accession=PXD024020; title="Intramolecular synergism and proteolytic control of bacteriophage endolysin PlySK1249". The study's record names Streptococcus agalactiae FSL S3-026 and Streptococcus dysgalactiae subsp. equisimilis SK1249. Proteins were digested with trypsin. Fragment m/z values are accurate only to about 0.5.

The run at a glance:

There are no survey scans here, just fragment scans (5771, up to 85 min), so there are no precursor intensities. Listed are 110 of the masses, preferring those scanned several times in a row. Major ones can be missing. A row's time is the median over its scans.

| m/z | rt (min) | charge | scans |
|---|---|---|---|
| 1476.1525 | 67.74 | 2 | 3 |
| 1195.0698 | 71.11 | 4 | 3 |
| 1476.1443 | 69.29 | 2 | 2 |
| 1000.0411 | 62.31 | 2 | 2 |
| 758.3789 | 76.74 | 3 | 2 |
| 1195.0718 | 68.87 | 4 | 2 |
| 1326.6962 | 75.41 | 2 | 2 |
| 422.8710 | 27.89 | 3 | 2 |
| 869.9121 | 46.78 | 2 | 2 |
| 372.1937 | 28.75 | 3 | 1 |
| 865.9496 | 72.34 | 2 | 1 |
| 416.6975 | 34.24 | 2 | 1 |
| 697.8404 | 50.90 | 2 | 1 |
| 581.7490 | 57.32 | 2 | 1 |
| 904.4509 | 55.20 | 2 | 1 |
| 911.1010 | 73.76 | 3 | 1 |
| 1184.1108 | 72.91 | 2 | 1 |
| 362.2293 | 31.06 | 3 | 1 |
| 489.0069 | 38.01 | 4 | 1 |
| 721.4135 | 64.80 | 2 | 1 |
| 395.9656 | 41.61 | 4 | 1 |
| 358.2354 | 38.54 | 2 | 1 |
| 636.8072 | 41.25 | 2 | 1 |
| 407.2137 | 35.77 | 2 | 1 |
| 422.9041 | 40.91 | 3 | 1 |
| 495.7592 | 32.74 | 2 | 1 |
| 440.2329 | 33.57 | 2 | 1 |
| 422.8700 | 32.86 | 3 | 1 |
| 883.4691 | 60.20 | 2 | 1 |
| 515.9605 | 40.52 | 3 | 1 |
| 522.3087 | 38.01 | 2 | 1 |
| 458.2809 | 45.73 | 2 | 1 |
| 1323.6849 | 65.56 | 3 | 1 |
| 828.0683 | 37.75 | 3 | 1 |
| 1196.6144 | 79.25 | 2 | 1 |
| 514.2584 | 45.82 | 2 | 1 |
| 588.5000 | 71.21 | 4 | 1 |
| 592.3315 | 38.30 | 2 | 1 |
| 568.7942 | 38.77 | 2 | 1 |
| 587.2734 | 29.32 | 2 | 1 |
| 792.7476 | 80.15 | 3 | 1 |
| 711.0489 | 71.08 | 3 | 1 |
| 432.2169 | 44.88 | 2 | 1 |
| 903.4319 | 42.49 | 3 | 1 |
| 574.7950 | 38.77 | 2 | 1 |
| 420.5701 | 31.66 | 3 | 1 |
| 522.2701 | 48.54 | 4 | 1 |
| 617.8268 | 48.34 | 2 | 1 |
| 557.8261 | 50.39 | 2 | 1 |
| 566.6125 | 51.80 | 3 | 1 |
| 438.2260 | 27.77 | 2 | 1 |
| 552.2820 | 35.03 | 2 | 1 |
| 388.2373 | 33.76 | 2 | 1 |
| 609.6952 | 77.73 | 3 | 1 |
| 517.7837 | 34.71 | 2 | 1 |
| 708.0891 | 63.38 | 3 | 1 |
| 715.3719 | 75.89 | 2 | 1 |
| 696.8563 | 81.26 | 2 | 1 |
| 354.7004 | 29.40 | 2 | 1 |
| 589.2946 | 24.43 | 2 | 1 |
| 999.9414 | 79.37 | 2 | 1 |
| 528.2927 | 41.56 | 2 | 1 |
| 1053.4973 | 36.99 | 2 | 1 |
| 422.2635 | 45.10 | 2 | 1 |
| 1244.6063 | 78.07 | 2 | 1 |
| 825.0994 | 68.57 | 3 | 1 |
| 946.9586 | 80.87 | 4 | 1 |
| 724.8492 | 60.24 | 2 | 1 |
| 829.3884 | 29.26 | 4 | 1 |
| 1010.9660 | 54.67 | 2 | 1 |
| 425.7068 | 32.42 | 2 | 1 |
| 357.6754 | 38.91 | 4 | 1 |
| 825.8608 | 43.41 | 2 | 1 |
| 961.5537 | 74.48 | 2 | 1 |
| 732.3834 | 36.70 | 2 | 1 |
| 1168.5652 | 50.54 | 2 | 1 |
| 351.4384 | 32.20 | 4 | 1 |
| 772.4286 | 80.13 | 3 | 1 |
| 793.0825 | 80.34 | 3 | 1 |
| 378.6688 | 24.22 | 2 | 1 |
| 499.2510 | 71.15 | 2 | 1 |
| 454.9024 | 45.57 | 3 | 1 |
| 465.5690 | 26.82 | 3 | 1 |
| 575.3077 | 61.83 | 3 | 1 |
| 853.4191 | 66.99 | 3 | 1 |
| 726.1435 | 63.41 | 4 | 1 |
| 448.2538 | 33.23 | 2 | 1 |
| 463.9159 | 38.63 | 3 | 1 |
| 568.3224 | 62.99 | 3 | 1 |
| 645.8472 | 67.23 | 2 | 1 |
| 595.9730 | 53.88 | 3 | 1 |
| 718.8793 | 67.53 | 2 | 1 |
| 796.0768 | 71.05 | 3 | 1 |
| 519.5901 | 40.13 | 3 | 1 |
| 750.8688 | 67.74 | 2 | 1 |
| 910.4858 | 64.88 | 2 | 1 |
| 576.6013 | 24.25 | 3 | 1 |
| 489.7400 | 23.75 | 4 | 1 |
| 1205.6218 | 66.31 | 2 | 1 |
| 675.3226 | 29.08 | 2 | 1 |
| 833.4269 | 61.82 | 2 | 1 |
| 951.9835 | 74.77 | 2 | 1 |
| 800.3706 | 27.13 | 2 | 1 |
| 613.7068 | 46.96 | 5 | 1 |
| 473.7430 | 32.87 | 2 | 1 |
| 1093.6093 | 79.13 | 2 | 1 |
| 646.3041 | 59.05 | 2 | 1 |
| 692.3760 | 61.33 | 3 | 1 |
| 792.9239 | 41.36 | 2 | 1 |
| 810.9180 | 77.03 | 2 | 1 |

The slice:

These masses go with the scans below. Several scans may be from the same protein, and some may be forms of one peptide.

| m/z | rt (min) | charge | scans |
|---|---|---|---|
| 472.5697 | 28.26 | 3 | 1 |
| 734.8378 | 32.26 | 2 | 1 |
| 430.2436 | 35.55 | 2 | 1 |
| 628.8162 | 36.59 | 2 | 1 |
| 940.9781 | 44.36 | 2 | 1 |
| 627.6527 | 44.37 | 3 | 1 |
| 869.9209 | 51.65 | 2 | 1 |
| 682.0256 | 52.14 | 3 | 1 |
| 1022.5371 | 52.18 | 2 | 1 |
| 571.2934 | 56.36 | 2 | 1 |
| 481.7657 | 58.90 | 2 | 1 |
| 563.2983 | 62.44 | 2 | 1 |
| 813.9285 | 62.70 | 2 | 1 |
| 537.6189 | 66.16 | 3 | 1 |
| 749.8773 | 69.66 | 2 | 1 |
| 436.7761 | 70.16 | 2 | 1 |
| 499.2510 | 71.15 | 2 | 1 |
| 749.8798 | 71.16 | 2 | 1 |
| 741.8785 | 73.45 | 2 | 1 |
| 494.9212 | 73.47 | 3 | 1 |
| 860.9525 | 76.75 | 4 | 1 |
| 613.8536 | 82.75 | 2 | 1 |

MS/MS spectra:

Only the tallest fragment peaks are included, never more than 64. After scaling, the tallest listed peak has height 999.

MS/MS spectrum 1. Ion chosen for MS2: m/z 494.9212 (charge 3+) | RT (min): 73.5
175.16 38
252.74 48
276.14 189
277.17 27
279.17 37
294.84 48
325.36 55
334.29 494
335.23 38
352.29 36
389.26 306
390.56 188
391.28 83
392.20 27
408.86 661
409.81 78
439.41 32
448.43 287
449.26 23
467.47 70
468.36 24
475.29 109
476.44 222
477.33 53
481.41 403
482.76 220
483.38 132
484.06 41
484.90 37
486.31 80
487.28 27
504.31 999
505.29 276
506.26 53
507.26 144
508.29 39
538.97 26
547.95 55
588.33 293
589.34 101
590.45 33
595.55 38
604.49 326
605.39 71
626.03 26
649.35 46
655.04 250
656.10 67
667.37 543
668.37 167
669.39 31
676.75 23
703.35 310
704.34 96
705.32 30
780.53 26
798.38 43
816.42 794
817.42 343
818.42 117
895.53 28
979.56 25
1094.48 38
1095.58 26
Proposed sequence: MTEIIDLYDLTR (confidence 0.99)
Source protein: Glucosaminidase domain-containing protein (lytG, R4Z8D7)
What each peak is:
ion	m/z
y1	175.16
y4++	252.74
y2	276.14
y5++ or a3	334.29
b6++	352.29
y3	389.26
y6++	390.56
b7++	408.86
y7++	448.43
b4	475.29
b8-H2O++	481.41
y4-H2O	486.31
y4	504.31
y4 iso1	505.29
b9++	547.95
b5	588.33
b5 iso1	589.34
b10++	604.49
y10++	626.03
y5-H2O	649.35
b11++	655.04
y5	667.37
y5 iso1	668.37
b6	703.35
b6 iso1	704.34
y6	780.53
b7-H2O	798.38
b7	816.42
b7 iso1	817.42
y7	895.53
b8	979.56
b9	1094.48
b9 iso1	1095.58

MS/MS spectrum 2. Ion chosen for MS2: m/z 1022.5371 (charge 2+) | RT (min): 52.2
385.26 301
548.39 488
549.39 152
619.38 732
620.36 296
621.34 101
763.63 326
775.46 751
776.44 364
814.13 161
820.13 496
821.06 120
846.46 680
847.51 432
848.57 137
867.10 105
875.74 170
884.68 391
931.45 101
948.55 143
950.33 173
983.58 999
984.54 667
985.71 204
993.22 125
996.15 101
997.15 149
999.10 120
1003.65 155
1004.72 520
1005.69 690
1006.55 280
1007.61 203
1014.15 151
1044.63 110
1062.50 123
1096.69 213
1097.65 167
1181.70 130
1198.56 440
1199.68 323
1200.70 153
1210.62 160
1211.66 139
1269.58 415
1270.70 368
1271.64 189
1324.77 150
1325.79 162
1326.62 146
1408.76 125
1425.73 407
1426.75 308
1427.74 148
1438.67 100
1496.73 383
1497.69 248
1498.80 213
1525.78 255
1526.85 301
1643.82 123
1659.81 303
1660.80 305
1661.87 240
Proposed sequence: IYEISNNNIHAGVAYPIR (confidence 0.99)
Source protein: D-alanyl-D-alanine carboxypeptidase (dacA_2, A0A8B4R9W4)
What each peak is:
ion	m/z
y3	385.26
y4	548.39
y4 iso1	549.39
y5	619.38
y5 iso1	620.36
y14++	763.63
y7	775.46
y7 iso1	776.44
y15++	820.13
y8	846.46
y8 iso1	847.51
y16++	884.68
b8-NH3	931.45
b8	948.55
y9	983.58
y9 iso1	984.54
y10	1096.69
y10 iso1	1097.65
b10	1198.56
b10 iso1	1199.68
y11	1210.62
y11 iso1	1211.66
b11	1269.58
b11 iso1	1270.70
y12	1324.77
b13-NH3	1408.76
b13	1425.73
b13 iso1	1426.75
y13	1438.67
b14	1496.73
b14 iso1	1497.69
y14	1525.78
y14 iso1	1526.85
b15	1659.81
b15 iso1	1660.80

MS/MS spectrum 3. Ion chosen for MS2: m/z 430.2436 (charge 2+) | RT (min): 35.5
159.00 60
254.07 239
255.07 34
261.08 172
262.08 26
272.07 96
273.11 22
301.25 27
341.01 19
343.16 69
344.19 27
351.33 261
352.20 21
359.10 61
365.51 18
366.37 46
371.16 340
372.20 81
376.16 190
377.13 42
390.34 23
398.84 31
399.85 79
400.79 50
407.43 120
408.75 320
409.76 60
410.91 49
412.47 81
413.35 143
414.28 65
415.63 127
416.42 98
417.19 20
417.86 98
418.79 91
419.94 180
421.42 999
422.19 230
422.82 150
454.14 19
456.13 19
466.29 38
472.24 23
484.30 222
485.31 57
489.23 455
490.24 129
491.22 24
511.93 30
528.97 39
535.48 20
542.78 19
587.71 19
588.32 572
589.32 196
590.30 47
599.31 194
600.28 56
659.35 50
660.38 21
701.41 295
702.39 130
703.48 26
Proposed sequence: ASIVIDNK (confidence 0.90)
Source protein: D-alanyl-D-alanine carboxypeptidase (dacA_2, A0A8B4R9W4)
What each peak is:
ion	m/z
b2	159.00
b3-H2O	254.07
y2	261.08
b3	272.07
a4	343.16
y6++	351.33
y3-NH3	359.10
b4	371.16
b4 iso1	372.20
y3	376.16
y3 iso1	377.13
p-H2O++	421.42
b5-H2O	466.29
y4-NH3	472.24
b5	484.30
b5 iso1	485.31
y4	489.23
y4 iso1	490.24
y5	588.32
y5 iso1	589.32
b6	599.31
b6 iso1	600.28
y6	701.41
y6 iso1	702.39

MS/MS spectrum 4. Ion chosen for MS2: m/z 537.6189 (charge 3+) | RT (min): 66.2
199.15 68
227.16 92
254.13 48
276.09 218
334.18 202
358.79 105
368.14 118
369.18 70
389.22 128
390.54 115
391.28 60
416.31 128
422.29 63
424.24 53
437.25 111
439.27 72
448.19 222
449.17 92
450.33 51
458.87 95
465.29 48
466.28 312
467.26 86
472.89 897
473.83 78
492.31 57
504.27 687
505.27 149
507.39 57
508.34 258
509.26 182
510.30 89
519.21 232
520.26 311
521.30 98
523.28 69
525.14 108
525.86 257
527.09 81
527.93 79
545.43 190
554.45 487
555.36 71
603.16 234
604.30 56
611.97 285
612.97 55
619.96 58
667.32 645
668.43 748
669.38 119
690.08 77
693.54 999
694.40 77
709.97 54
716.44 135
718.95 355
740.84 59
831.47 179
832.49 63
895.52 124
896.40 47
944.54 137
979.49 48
Compared with scan 1, this peptide measures about 128.09 Da heavier. Recurring here: scan 1's y2, y3, y4, y5, y7 and y7++. Moved by the same mass, divided by the ion's charge: that scan's b5 to 716.44 (b6 here), b6 to 831.47 (b7 here), b6++ to 416.31 (b7++ here), b7 to 944.54 (b8 here), b7++ to 472.89 (b8++ here).
Proposed sequence: KMTEIIDLYDLTR (confidence 0.99)
Source protein: Glucosaminidase domain-containing protein (lytG, R4Z8D7)
What each peak is:
ion	m/z
y2	276.09
y5++	334.18
b6++	358.79
y3	389.22
b7++	416.31
y7-H2O++	439.27
y7++	448.19
b8++	472.89
y4	504.27
y4 iso1	505.27
b9-H2O++	545.43
b9++	554.45
b10++	611.97
y5	667.32
b11++	668.43
b12-H2O++	709.97
b6	716.44
b12++	718.95
b7	831.47
b7 iso1	832.49
y7	895.52
y7 iso1	896.40
b8	944.54

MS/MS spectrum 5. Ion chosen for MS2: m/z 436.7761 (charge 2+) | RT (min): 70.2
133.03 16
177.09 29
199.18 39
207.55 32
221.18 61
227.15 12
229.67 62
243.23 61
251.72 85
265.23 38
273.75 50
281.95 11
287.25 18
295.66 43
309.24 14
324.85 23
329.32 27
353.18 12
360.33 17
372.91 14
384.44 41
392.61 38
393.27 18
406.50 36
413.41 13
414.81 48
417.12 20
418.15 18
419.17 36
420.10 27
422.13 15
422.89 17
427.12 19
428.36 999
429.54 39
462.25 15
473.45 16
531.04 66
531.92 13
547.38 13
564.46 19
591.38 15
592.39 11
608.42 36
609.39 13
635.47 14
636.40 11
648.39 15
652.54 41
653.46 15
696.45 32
Proposed sequence: no reliable match

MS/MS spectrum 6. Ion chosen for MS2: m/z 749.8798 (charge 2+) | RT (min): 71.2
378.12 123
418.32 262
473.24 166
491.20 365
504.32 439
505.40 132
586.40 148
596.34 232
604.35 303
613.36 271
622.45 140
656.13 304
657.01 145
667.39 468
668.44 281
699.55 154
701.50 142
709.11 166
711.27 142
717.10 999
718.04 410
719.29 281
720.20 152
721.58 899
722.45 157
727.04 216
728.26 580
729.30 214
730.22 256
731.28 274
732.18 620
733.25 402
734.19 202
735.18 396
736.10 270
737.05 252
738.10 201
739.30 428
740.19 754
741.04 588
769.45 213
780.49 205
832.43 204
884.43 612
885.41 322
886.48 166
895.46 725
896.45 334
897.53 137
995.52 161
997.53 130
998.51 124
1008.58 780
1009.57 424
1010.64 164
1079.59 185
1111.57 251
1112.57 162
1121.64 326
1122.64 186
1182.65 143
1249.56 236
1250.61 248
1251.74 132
Compared with scan 1, the neutral mass is about 16.00 Da heavier. Shared peaks include scan 1's y4, y5, y6 and y7. Shifted by that mass: scan 1's b4 to 491.20, b5 to 604.35, b7 to 832.43, b8 to 995.52.
Proposed sequence: M(+15.99)TEIIDLYDLTR (confidence 0.99)
Source protein: Glucosaminidase domain-containing protein (lytG, R4Z8D7)
What each peak is:
ion	m/z
b3	378.12
b4-H2O	473.24
b4	491.20
y4	504.32
y4 iso1	505.40
b5-H2O	586.40
b5	604.35
y5	667.39
y6	780.49
b7	832.43
y7	895.46
y7 iso1	896.45
b8	995.52
y8	1008.58
y8 iso1	1009.57
y9	1121.64
y9 iso1	1122.64
y10	1250.61
y10 iso1	1251.74

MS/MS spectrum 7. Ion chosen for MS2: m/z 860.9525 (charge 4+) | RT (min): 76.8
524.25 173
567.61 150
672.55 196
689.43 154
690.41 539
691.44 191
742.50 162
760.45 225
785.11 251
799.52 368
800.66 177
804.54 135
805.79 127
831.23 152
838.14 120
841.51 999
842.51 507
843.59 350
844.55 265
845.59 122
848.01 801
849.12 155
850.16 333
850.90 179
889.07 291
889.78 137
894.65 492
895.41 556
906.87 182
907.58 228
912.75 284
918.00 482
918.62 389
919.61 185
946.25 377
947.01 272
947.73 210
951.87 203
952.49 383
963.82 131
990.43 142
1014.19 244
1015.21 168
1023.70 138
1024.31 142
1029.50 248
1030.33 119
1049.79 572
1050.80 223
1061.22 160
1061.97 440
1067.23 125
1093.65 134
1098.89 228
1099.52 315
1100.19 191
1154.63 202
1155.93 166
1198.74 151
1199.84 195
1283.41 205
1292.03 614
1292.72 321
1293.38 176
Proposed sequence: ELITMTAVPSSNVATIMIANHLSQNNPDAFIK (confidence 0.90)
Source protein: D-alanyl-D-alanine carboxypeptidase (dacA_2, A0A8B4R9W4)
What each peak is:
ion	m/z
b6	689.43
y6	690.41
y6 iso1	691.44
b7	760.45
y14++	785.11
y7	804.54
y15++ or b8-H2O	841.51
y25+++	894.65
y16++	906.87
y8	918.62
y8 iso1	919.61
y17++ or b19-H2O++	963.82
y18++	1014.19
y19++	1049.79
y20++	1099.52
b22++	1154.63
y22++	1199.84
y24++	1292.03

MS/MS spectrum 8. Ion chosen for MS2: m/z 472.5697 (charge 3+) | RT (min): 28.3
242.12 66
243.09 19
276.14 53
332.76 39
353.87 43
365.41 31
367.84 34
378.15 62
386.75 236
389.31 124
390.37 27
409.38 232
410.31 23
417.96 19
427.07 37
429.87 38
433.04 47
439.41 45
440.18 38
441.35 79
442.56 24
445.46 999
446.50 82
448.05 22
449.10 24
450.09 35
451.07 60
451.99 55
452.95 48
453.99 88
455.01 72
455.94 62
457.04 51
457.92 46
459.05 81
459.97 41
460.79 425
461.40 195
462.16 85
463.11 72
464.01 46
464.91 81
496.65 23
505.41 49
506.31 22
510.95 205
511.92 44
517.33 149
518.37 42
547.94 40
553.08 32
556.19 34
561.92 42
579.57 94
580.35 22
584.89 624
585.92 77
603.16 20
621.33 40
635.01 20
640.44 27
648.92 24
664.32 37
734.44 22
Proposed sequence: EEHKDIM(+15.99)QITR (confidence 0.99)
Source protein: D-alanyl-D-alanine carboxypeptidase (dacA_2, A0A8B4R9W4)
What each peak is:
ion	m/z
y2	276.14
y9+++	386.75
y3	389.31
y3 iso1	390.37
y8++	510.95
y4	517.33
y4 iso1	518.37
y9++	579.57
y5	664.32

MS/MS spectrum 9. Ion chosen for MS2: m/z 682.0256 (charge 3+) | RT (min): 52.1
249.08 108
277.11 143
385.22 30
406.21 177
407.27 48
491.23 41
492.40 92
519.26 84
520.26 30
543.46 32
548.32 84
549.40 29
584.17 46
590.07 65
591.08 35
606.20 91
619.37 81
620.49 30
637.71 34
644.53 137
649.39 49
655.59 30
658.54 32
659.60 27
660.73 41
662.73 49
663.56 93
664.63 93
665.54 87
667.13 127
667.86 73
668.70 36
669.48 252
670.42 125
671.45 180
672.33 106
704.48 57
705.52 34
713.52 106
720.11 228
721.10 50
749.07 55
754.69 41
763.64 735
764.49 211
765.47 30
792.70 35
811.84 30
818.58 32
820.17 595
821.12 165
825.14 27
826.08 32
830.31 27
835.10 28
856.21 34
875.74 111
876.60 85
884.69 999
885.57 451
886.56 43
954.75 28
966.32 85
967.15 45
Same neutral mass as scan 2, in a different charge state and at about the same time. Recurring here: that scan's y3, y4, y5, y14++, y15++ and y16++.
Proposed sequence: IYEISNNNIHAGVAYPIR (confidence 0.99)
Source protein: D-alanyl-D-alanine carboxypeptidase (dacA_2, A0A8B4R9W4)
What each peak is:
ion	m/z
a2	249.08
b2	277.11
y3	385.22
b3	406.21
b3 iso1	407.27
y9++	492.40
b4	519.26
b4 iso1	520.26
y4	548.32
y4 iso1	549.40
b5	606.20
y5	619.37
y5 iso1	620.49
y17+++	644.53
b13++	713.52
y13++ or b6	720.11
y14++	763.64
y15++	820.17
b15++	830.31
y16++	884.69

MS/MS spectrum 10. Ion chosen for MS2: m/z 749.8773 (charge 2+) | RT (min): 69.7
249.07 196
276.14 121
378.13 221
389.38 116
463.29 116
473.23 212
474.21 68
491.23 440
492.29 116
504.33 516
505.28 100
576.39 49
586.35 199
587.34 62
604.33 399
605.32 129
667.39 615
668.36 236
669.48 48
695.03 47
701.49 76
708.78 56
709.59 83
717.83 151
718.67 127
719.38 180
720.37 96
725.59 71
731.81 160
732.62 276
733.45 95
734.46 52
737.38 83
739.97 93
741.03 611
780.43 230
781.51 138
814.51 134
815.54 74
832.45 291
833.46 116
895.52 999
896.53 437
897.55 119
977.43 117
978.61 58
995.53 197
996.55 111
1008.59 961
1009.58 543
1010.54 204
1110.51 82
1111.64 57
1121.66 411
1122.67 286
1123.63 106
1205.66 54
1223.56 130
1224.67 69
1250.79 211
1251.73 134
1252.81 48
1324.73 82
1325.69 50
The same precursor as scan 6, but 2 min earlier. Shared peaks include scan 6's b8, y4, y5, y6, y7, y8, y9 and y10.
Proposed sequence: M(+15.99)TEIIDLYDLTR (confidence 0.99)
Source protein: Glucosaminidase domain-containing protein (lytG, R4Z8D7)
What each peak is:
ion	m/z
b2	249.07
y2	276.14
b3	378.13
y3	389.38
a4	463.29
b4-H2O	473.23
b4	491.23
b4 iso1	492.29
y4	504.33
y4 iso1	505.28
a5	576.39
b5-H2O	586.35
b5	604.33
b5 iso1	605.32
y5	667.39
y5 iso1	668.36
b6-H2O	701.49
b6	719.38
b6 iso1	720.37
p-H2O++	741.03
y6	780.43
y6 iso1	781.51
b7-H2O	814.51
b7-H2O iso1	815.54
b7	832.45
b7 iso1	833.46
y7	895.52
y7 iso1	896.53
b8-H2O	977.43
b8-H2O iso1	978.61
b8	995.53
b8 iso1	996.55
y8	1008.59
y8 iso1	1009.58
b9	1110.51
b9 iso1	1111.64
y9	1121.66
y9 iso1	1122.67
b10-H2O	1205.66
b10	1223.56
b10 iso1	1224.67
y10	1250.79
y10 iso1	1251.73
b11	1324.73
b11 iso1	1325.69

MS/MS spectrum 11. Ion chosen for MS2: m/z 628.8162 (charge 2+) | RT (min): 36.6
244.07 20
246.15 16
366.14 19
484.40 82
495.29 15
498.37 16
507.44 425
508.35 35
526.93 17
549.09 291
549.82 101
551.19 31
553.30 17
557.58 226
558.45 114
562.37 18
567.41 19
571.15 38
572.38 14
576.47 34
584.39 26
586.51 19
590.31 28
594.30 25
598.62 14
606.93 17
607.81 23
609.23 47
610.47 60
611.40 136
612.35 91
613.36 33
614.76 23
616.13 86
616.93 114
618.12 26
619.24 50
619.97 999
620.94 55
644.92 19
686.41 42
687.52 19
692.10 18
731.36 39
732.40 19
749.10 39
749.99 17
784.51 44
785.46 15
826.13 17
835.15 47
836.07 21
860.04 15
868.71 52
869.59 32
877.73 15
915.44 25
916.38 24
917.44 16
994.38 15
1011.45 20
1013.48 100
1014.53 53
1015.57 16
Proposed sequence: AATPTEPVEDVK (confidence 0.85) or something unlisted (confidence 0.15)
Source protein: Preprotein translocase subunit YajC (yajC, R4ZC07)
What each peak is:
ion	m/z
y9++	507.44
y10++	557.58
p-H2O++	619.97
y6	686.41
y6 iso1	687.52
b10	1011.45
y9	1013.48
y9 iso1	1014.53

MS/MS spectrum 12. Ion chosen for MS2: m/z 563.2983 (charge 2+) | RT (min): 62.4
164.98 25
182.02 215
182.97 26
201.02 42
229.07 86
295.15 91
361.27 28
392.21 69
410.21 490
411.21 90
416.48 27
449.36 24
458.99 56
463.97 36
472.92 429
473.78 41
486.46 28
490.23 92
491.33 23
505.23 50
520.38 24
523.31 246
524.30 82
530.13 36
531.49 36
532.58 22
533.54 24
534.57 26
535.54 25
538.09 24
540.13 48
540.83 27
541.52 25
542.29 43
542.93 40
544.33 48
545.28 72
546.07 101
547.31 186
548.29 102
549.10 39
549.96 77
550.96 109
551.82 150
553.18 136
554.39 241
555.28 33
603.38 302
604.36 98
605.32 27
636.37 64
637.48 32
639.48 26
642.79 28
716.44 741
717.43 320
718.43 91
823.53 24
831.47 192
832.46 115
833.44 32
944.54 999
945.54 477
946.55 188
Compared with scan 4, this peptide measures about 485.25 Da lighter. Recurring here: that scan's b6, b7, b8 and b8++. Moved by the same mass: that scan's y5 to 182.02 (y1 here), y7 to 410.21 (y3 here).
Proposed sequence: KMTEIIDLY (confidence 0.99)
Source protein: Glucosaminidase domain-containing protein (lytG, R4Z8D7)
What each peak is:
ion	m/z
y1	182.02
y2	295.15
b3	361.27
y3-H2O	392.21
y3	410.21
y3 iso1	411.21
b8++	472.92
b4	490.23
b4 iso1	491.33
y4-H2O	505.23
y4	523.31
y4 iso1	524.30
p-H2O++	554.39
b5	603.38
b5 iso1	604.36
y5	636.37
y5 iso1	637.48
b6	716.44
b6 iso1	717.43
b7	831.47
b7 iso1	832.46
b8	944.54
b8 iso1	945.54

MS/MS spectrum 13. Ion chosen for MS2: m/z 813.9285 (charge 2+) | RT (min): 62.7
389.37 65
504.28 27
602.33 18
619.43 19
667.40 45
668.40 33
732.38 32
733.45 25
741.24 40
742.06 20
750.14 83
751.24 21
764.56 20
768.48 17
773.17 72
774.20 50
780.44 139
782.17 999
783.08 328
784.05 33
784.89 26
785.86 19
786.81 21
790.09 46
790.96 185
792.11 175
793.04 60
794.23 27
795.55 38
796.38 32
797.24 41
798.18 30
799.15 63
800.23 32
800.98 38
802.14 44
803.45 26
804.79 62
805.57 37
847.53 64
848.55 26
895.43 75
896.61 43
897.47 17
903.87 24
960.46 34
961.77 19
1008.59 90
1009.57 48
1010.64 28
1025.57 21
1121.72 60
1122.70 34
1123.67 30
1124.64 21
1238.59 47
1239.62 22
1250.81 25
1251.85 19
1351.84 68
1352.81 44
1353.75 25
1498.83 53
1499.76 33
Relative to scan 4, the neutral mass is about 16.01 Da heavier. Recurring here: scan 4's y3, y4, y5 and y7. Moved by the same mass: that scan's b6 to 732.38, b7 to 847.53, b8 to 960.46.
Proposed sequence: KM(+15.99)TEIIDLYDLTR (confidence 0.99)
Source protein: Glucosaminidase domain-containing protein (lytG, R4Z8D7)
What each peak is:
ion	m/z
y3	389.37
y4	504.28
b5-NH3	602.33
b5	619.43
y5	667.40
b6	732.38
y12++	750.14
y6	780.44
b7	847.53
b7 iso1	848.55
y7	895.43
y7 iso1	896.61
b8	960.46
y8	1008.59
y8 iso1	1009.57
y9	1121.72
y9 iso1	1122.70
b9	1123.67
b9 iso1	1124.64
b10	1238.59
b10 iso1	1239.62
y10	1250.81
y10 iso1	1251.85
y12	1498.83
y12 iso1	1499.76

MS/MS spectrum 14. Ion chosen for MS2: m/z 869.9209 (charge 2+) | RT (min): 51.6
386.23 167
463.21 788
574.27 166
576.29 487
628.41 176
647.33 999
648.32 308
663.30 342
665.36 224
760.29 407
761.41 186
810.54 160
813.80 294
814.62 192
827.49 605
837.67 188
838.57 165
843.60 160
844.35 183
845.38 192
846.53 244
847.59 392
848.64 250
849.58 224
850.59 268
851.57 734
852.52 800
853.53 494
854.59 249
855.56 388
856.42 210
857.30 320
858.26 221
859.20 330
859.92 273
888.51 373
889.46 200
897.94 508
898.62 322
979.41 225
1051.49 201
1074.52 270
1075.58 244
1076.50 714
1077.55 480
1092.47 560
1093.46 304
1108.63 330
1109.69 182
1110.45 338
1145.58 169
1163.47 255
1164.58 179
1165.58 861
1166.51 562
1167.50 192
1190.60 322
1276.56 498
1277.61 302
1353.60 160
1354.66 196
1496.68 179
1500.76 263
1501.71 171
Proposed sequence: THFYNPSGAVASAFNR (confidence 0.99)
Source protein: D-alanyl-D-alanine carboxypeptidase (dacA_2, A0A8B4R9W4)
What each peak is:
ion	m/z
b3	386.23
b5	663.30
y6	665.36
b6	760.29
b6 iso1	761.41
b7	847.59
b7 iso1	848.64
y10	979.41
b10	1074.52
y11	1076.50
y11 iso1	1077.55
b11	1145.58
y12	1190.60
y13	1353.60
y14	1500.76
y14 iso1	1501.71

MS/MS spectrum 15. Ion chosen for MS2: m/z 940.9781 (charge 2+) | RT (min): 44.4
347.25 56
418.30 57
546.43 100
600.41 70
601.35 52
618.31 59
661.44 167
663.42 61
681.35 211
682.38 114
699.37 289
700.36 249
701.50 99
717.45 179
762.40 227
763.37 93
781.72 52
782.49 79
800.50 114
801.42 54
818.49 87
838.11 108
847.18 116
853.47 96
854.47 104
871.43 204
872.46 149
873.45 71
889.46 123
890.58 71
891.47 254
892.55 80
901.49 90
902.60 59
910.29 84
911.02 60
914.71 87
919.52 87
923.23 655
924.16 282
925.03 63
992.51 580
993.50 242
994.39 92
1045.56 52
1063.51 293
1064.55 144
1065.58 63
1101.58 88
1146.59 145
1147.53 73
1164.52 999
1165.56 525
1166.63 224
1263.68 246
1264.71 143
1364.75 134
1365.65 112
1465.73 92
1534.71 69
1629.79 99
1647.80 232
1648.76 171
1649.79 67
Proposed sequence: TSLNTTVTATETDQAISK (confidence 0.99)
Source protein: D-alanyl-D-alanine carboxypeptidase (dacA_2, A0A8B4R9W4)
What each peak is:
ion	m/z
y3	347.25
y4	418.30
y5	546.43
b6-H2O	600.41
b6	618.31
y6	661.44
b7-H2O	699.37
b7	717.45
y7	762.40
y7 iso1	763.37
b8-H2O	800.50
b8	818.49
y16-H2O++	838.11
y16++	847.18
b9-H2O	871.43
b9	889.46
y8	891.47
y8 iso1	892.55
y9	992.51
y9 iso1	993.50
y10-H2O	1045.56
y10	1063.51
y10 iso1	1064.55
b11-H2O	1101.58
y11-H2O	1146.59
y11	1164.52
y11 iso1	1165.56
y12	1263.68
y12 iso1	1264.71
y13	1364.75
y13 iso1	1365.65
y14	1465.73
b15	1534.71
b16-H2O	1629.79
b16	1647.80
b16 iso1	1648.76

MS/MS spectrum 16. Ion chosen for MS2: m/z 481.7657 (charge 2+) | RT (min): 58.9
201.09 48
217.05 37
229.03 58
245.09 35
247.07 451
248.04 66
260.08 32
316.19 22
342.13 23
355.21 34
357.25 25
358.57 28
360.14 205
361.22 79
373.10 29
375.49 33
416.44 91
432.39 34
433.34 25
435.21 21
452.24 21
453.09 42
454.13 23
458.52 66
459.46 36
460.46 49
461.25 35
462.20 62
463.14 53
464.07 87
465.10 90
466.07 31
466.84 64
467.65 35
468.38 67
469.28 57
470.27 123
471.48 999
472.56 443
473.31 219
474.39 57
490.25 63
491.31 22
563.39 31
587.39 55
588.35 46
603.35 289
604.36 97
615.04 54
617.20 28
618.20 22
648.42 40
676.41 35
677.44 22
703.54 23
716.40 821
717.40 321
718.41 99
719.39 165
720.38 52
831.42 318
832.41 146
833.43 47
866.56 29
Relative to scan 12, this peptide measures about 163.07 Da lighter. Recurring here: scan 12's b3, b4, b5, b6 and b7. Moved by the same mass: scan 12's y3 to 247.07 (y2 here), y4 to 360.14 (y3 here), y5 to 473.31 (y4 here).
Proposed sequence: KMTEIIDL (confidence 0.99)
Source protein: Glucosaminidase domain-containing protein (lytG, R4Z8D7)
What each peak is:
ion	m/z
y2	247.07
b2	260.08
y3	360.14
b3	361.22
b7++	416.44
a4	462.20
y4	473.31
y4 iso1	474.39
b4	490.25
b4 iso1	491.31
b5	603.35
b5 iso1	604.36
b6	716.40
b6 iso1	717.40
b7	831.42
b7 iso1	832.41

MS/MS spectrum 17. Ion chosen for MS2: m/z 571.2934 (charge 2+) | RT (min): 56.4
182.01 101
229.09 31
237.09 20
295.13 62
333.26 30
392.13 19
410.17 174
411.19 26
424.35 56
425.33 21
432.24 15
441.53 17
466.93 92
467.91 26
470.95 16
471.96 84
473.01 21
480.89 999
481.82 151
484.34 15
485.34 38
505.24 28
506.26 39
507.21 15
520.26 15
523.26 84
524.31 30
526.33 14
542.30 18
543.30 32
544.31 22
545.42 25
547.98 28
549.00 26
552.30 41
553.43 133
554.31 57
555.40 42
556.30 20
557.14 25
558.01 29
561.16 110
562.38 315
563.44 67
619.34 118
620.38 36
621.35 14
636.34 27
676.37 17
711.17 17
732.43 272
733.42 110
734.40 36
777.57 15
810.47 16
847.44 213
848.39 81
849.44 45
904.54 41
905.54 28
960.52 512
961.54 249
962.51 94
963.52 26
Compared with scan 12, this peptide measures about 15.99 Da heavier. The peaks in common include scan 12's y1, y2, y3, y4 and y5. Shifted by that mass: scan 12's b4 to 506.26, b5 to 619.34, b6 to 732.43, b7 to 847.44, b8 to 960.52.
Proposed sequence: KM(+15.99)TEIIDLY (confidence 0.99)
Source protein: Glucosaminidase domain-containing protein (lytG, R4Z8D7)
What each peak is:
ion	m/z
y1	182.01
y2	295.13
y3	410.17
y3 iso1	411.19
b8++	480.89
y4-H2O	505.24
b4	506.26
b4 iso1	507.21
y4	523.26
y4 iso1	524.31
p-H2O++	562.38
b5	619.34
b5 iso1	620.38
y5	636.34
b6	732.43
b6 iso1	733.42
b7	847.44
b7 iso1	848.39
b8	960.52
b8 iso1	961.54

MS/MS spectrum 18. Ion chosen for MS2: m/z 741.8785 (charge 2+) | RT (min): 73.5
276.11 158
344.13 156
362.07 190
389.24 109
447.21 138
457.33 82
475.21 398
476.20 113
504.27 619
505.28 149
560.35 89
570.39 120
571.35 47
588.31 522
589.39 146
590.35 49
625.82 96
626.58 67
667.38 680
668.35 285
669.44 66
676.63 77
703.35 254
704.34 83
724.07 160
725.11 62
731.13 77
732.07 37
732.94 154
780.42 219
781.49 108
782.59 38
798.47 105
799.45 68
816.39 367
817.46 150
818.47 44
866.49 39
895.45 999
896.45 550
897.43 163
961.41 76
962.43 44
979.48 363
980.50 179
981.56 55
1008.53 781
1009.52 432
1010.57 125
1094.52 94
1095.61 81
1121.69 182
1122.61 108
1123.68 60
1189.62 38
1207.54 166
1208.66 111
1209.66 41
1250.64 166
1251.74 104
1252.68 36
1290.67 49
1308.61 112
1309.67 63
Same neutral mass as scan 1, at another charge and at about the same time. Shared peaks include that scan's b9, y2, y3, y4, y5, y6, y7 and y10++.
Proposed sequence: MTEIIDLYDLTR (confidence 0.99)
Source protein: Glucosaminidase domain-containing protein (lytG, R4Z8D7)
What each peak is:
ion	m/z
y2	276.11
b3-H2O	344.13
b3	362.07
y3	389.24
a4	447.21
b4-H2O	457.33
b4	475.21
b4 iso1	476.20
y4	504.27
y4 iso1	505.28
a5	560.35
b5-H2O	570.39
b5-H2O iso1	571.35
b5	588.31
b5 iso1	589.39
y10++	625.82
y5	667.38
y5 iso1	668.35
y11++	676.63
b6	703.35
b6 iso1	704.34
p-H2O++	732.94
y6	780.42
y6 iso1	781.49
b7-H2O	798.47
b7-H2O iso1	799.45
b7	816.39
b7 iso1	817.46
y7	895.45
y7 iso1	896.45
b8-H2O	961.41
b8-H2O iso1	962.43
b8	979.48
b8 iso1	980.50
y8	1008.53
y8 iso1	1009.52
b9	1094.52
b9 iso1	1095.61
y9	1121.69
y9 iso1	1122.61
b10-H2O	1189.62
b10	1207.54
b10 iso1	1208.66
y10	1250.64
y10 iso1	1251.74
b11-H2O	1290.67
b11	1308.61
b11 iso1	1309.67

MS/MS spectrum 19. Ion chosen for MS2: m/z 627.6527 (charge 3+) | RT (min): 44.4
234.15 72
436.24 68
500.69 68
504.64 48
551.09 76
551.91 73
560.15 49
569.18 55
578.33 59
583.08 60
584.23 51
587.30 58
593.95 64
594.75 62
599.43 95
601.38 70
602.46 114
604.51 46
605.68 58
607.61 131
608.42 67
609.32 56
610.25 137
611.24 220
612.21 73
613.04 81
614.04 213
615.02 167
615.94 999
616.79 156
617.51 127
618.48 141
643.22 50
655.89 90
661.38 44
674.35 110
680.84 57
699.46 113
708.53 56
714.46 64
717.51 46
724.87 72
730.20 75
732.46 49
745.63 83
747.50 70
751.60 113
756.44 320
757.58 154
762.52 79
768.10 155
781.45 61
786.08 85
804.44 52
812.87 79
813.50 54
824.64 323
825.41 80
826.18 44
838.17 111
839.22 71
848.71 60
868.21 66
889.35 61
The same neutral mass as scan 15, at another charge and at about the same time. Shared peaks include scan 15's b6, b7, b9, y6 and y7.
Proposed sequence: TSLNTTVTATETDQAISK (confidence 0.90)
Source protein: D-alanyl-D-alanine carboxypeptidase (dacA_2, A0A8B4R9W4)
What each peak is:
ion	m/z
y2	234.15
b12++	611.24
b6	618.48
y6	661.38
b7-H2O	699.46
b7	717.51
y7	762.52
b15++	768.10
b16++	824.64
y16-H2O++	838.17
b9	889.35

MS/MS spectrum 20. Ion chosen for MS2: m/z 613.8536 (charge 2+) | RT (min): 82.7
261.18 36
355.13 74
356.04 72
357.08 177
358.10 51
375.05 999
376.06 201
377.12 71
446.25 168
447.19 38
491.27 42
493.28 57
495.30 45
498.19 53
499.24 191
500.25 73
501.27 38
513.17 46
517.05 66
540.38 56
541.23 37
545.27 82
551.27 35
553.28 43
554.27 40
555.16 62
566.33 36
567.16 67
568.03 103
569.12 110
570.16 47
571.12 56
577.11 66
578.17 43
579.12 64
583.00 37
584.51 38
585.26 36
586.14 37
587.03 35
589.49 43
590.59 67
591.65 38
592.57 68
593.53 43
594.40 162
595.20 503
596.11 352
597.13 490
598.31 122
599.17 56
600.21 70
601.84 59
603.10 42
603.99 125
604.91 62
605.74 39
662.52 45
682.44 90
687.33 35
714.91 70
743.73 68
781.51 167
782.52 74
Proposed sequence: IAELLAAVAENL (confidence 0.90)
Source protein: Alanine--tRNA ligase (alaS, Q8E600)
What each peak is:
ion	m/z
y3	375.05
y3 iso1	376.06
y4	446.25
y4 iso1	447.19
b5	540.38
y5	545.27
b7	682.44
y7	687.33
b8	781.51

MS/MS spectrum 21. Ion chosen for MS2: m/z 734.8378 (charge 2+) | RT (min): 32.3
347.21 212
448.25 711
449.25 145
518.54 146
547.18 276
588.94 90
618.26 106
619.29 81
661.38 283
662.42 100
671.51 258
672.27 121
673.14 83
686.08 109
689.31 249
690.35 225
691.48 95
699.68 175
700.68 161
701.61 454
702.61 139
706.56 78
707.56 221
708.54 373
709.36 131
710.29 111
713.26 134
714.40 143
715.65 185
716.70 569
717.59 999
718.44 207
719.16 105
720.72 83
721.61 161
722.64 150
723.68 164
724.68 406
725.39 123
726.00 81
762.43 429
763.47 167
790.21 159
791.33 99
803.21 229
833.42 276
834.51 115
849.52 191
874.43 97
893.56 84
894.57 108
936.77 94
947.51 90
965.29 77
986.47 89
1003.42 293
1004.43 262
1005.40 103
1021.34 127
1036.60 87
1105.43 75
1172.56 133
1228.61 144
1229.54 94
Proposed sequence: EYDNNATNVTTAR (confidence 0.99)
Source protein: D-alanyl-D-alanine carboxypeptidase (dacA_2, A0A8B4R9W4)
What each peak is:
ion	m/z
y3	347.21
y4	448.25
y4 iso1	449.25
y11++	588.94
b5-H2O	618.26
y6	661.38
y6 iso1	662.42
b6-H2O	689.31
p-H2O++	726.00
y7	762.43
y7 iso1	763.47
b7-H2O	790.21
y8	833.42
y8 iso1	834.51
y9	947.51
b9-H2O	1003.42
b9	1021.34
b10-NH3	1105.43

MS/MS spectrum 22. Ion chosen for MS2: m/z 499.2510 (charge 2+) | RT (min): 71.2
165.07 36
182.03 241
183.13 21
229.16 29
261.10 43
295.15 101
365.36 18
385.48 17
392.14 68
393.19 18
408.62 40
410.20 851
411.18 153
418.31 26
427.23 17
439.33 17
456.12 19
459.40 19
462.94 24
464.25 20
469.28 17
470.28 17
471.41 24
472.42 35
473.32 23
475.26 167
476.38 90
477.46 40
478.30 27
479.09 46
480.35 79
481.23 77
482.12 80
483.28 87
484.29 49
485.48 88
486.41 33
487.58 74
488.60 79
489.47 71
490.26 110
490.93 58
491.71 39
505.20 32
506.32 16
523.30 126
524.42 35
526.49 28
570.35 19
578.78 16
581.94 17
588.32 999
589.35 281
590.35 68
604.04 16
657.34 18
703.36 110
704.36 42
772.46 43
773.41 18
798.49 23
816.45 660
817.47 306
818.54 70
Against scan 12, this peptide measures about 128.09 Da lighter. Recurring here: that scan's y1, y2, y3 and y4. Shifted by that mass: that scan's b5 to 475.26 (b4 here), b6 to 588.32 (b5 here), b7 to 703.36 (b6 here), b8 to 816.45 (b7 here).
Proposed sequence: MTEIIDLY (confidence 0.98)
Source protein: Glucosaminidase domain-containing protein (lytG, R4Z8D7)
What each peak is:
ion	m/z
y1	182.03
y2	295.15
y3-H2O	392.14
y3-H2O iso1	393.19
y3	410.20
y3 iso1	411.18
b4	475.26
p-H2O++	490.26
y4-H2O	505.20
y4	523.30
y4 iso1	524.42
b5	588.32
b5 iso1	589.35
b6	703.36
b6 iso1	704.36
b7-H2O	798.49
b7	816.45
b7 iso1	817.47

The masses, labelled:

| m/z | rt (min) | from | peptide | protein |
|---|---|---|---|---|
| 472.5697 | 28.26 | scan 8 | EEHKDIM(+15.99)QITR | D-alanyl-D-alanine carboxypeptidase (A0A8B4R9W4) |
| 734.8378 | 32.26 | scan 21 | EYDNNATNVTTAR | D-alanyl-D-alanine carboxypeptidase (A0A8B4R9W4) |
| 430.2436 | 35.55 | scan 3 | ASIVIDNK | D-alanyl-D-alanine carboxypeptidase (A0A8B4R9W4) |
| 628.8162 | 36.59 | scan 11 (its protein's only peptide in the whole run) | AATPTEPVEDVK | yajC (rests on one peptide) |
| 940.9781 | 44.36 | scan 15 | TSLNTTVTATETDQAISK | D-alanyl-D-alanine carboxypeptidase (A0A8B4R9W4) |
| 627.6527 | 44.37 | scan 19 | TSLNTTVTATETDQAISK | D-alanyl-D-alanine carboxypeptidase (A0A8B4R9W4) |
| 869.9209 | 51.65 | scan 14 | THFYNPSGAVASAFNR | D-alanyl-D-alanine carboxypeptidase (A0A8B4R9W4) |
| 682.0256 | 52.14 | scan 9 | IYEISNNNIHAGVAYPIR | D-alanyl-D-alanine carboxypeptidase (A0A8B4R9W4) |
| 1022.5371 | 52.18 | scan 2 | IYEISNNNIHAGVAYPIR | D-alanyl-D-alanine carboxypeptidase (A0A8B4R9W4) |
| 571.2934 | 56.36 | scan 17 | KM(+15.99)TEIIDLY | lytG |
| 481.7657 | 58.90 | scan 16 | KMTEIIDL | lytG |
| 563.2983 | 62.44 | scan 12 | KMTEIIDLY | lytG |
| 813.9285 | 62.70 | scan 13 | KM(+15.99)TEIIDLYDLTR | lytG |
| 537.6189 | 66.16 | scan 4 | KMTEIIDLYDLTR | lytG |
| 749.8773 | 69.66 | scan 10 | M(+15.99)TEIIDLYDLTR | lytG |
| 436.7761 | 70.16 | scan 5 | unknown | - |
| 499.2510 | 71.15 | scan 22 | MTEIIDLY | lytG |
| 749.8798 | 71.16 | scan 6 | M(+15.99)TEIIDLYDLTR | lytG |
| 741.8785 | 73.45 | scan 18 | MTEIIDLYDLTR | lytG |
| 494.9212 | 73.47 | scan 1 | MTEIIDLYDLTR | lytG |
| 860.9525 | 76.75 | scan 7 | ELITMTAVPSSNVATIMIANHLSQNNPDAFIK | D-alanyl-D-alanine carboxypeptidase (A0A8B4R9W4) |
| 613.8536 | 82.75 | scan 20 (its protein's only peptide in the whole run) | IAELLAAVAENL | alaS (rests on one peptide) |

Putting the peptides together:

- Scans 1, 4, 6, 10, 12, 13, 16, 17, 18 and 22: 5 peptides of Glucosaminidase domain-containing protein (lytG, R4Z8D7). These scans cover residues 176-188 of its 191 residues.
- Scans 2, 3, 7, 8, 9, 14, 15, 19 and 21: 7 peptides of D-alanyl-D-alanine carboxypeptidase (dacA_2, A0A8B4R9W4). These scans cover residues 24-34, 48-55, 91-158, 172-187 and 193-205 of its 395 residues.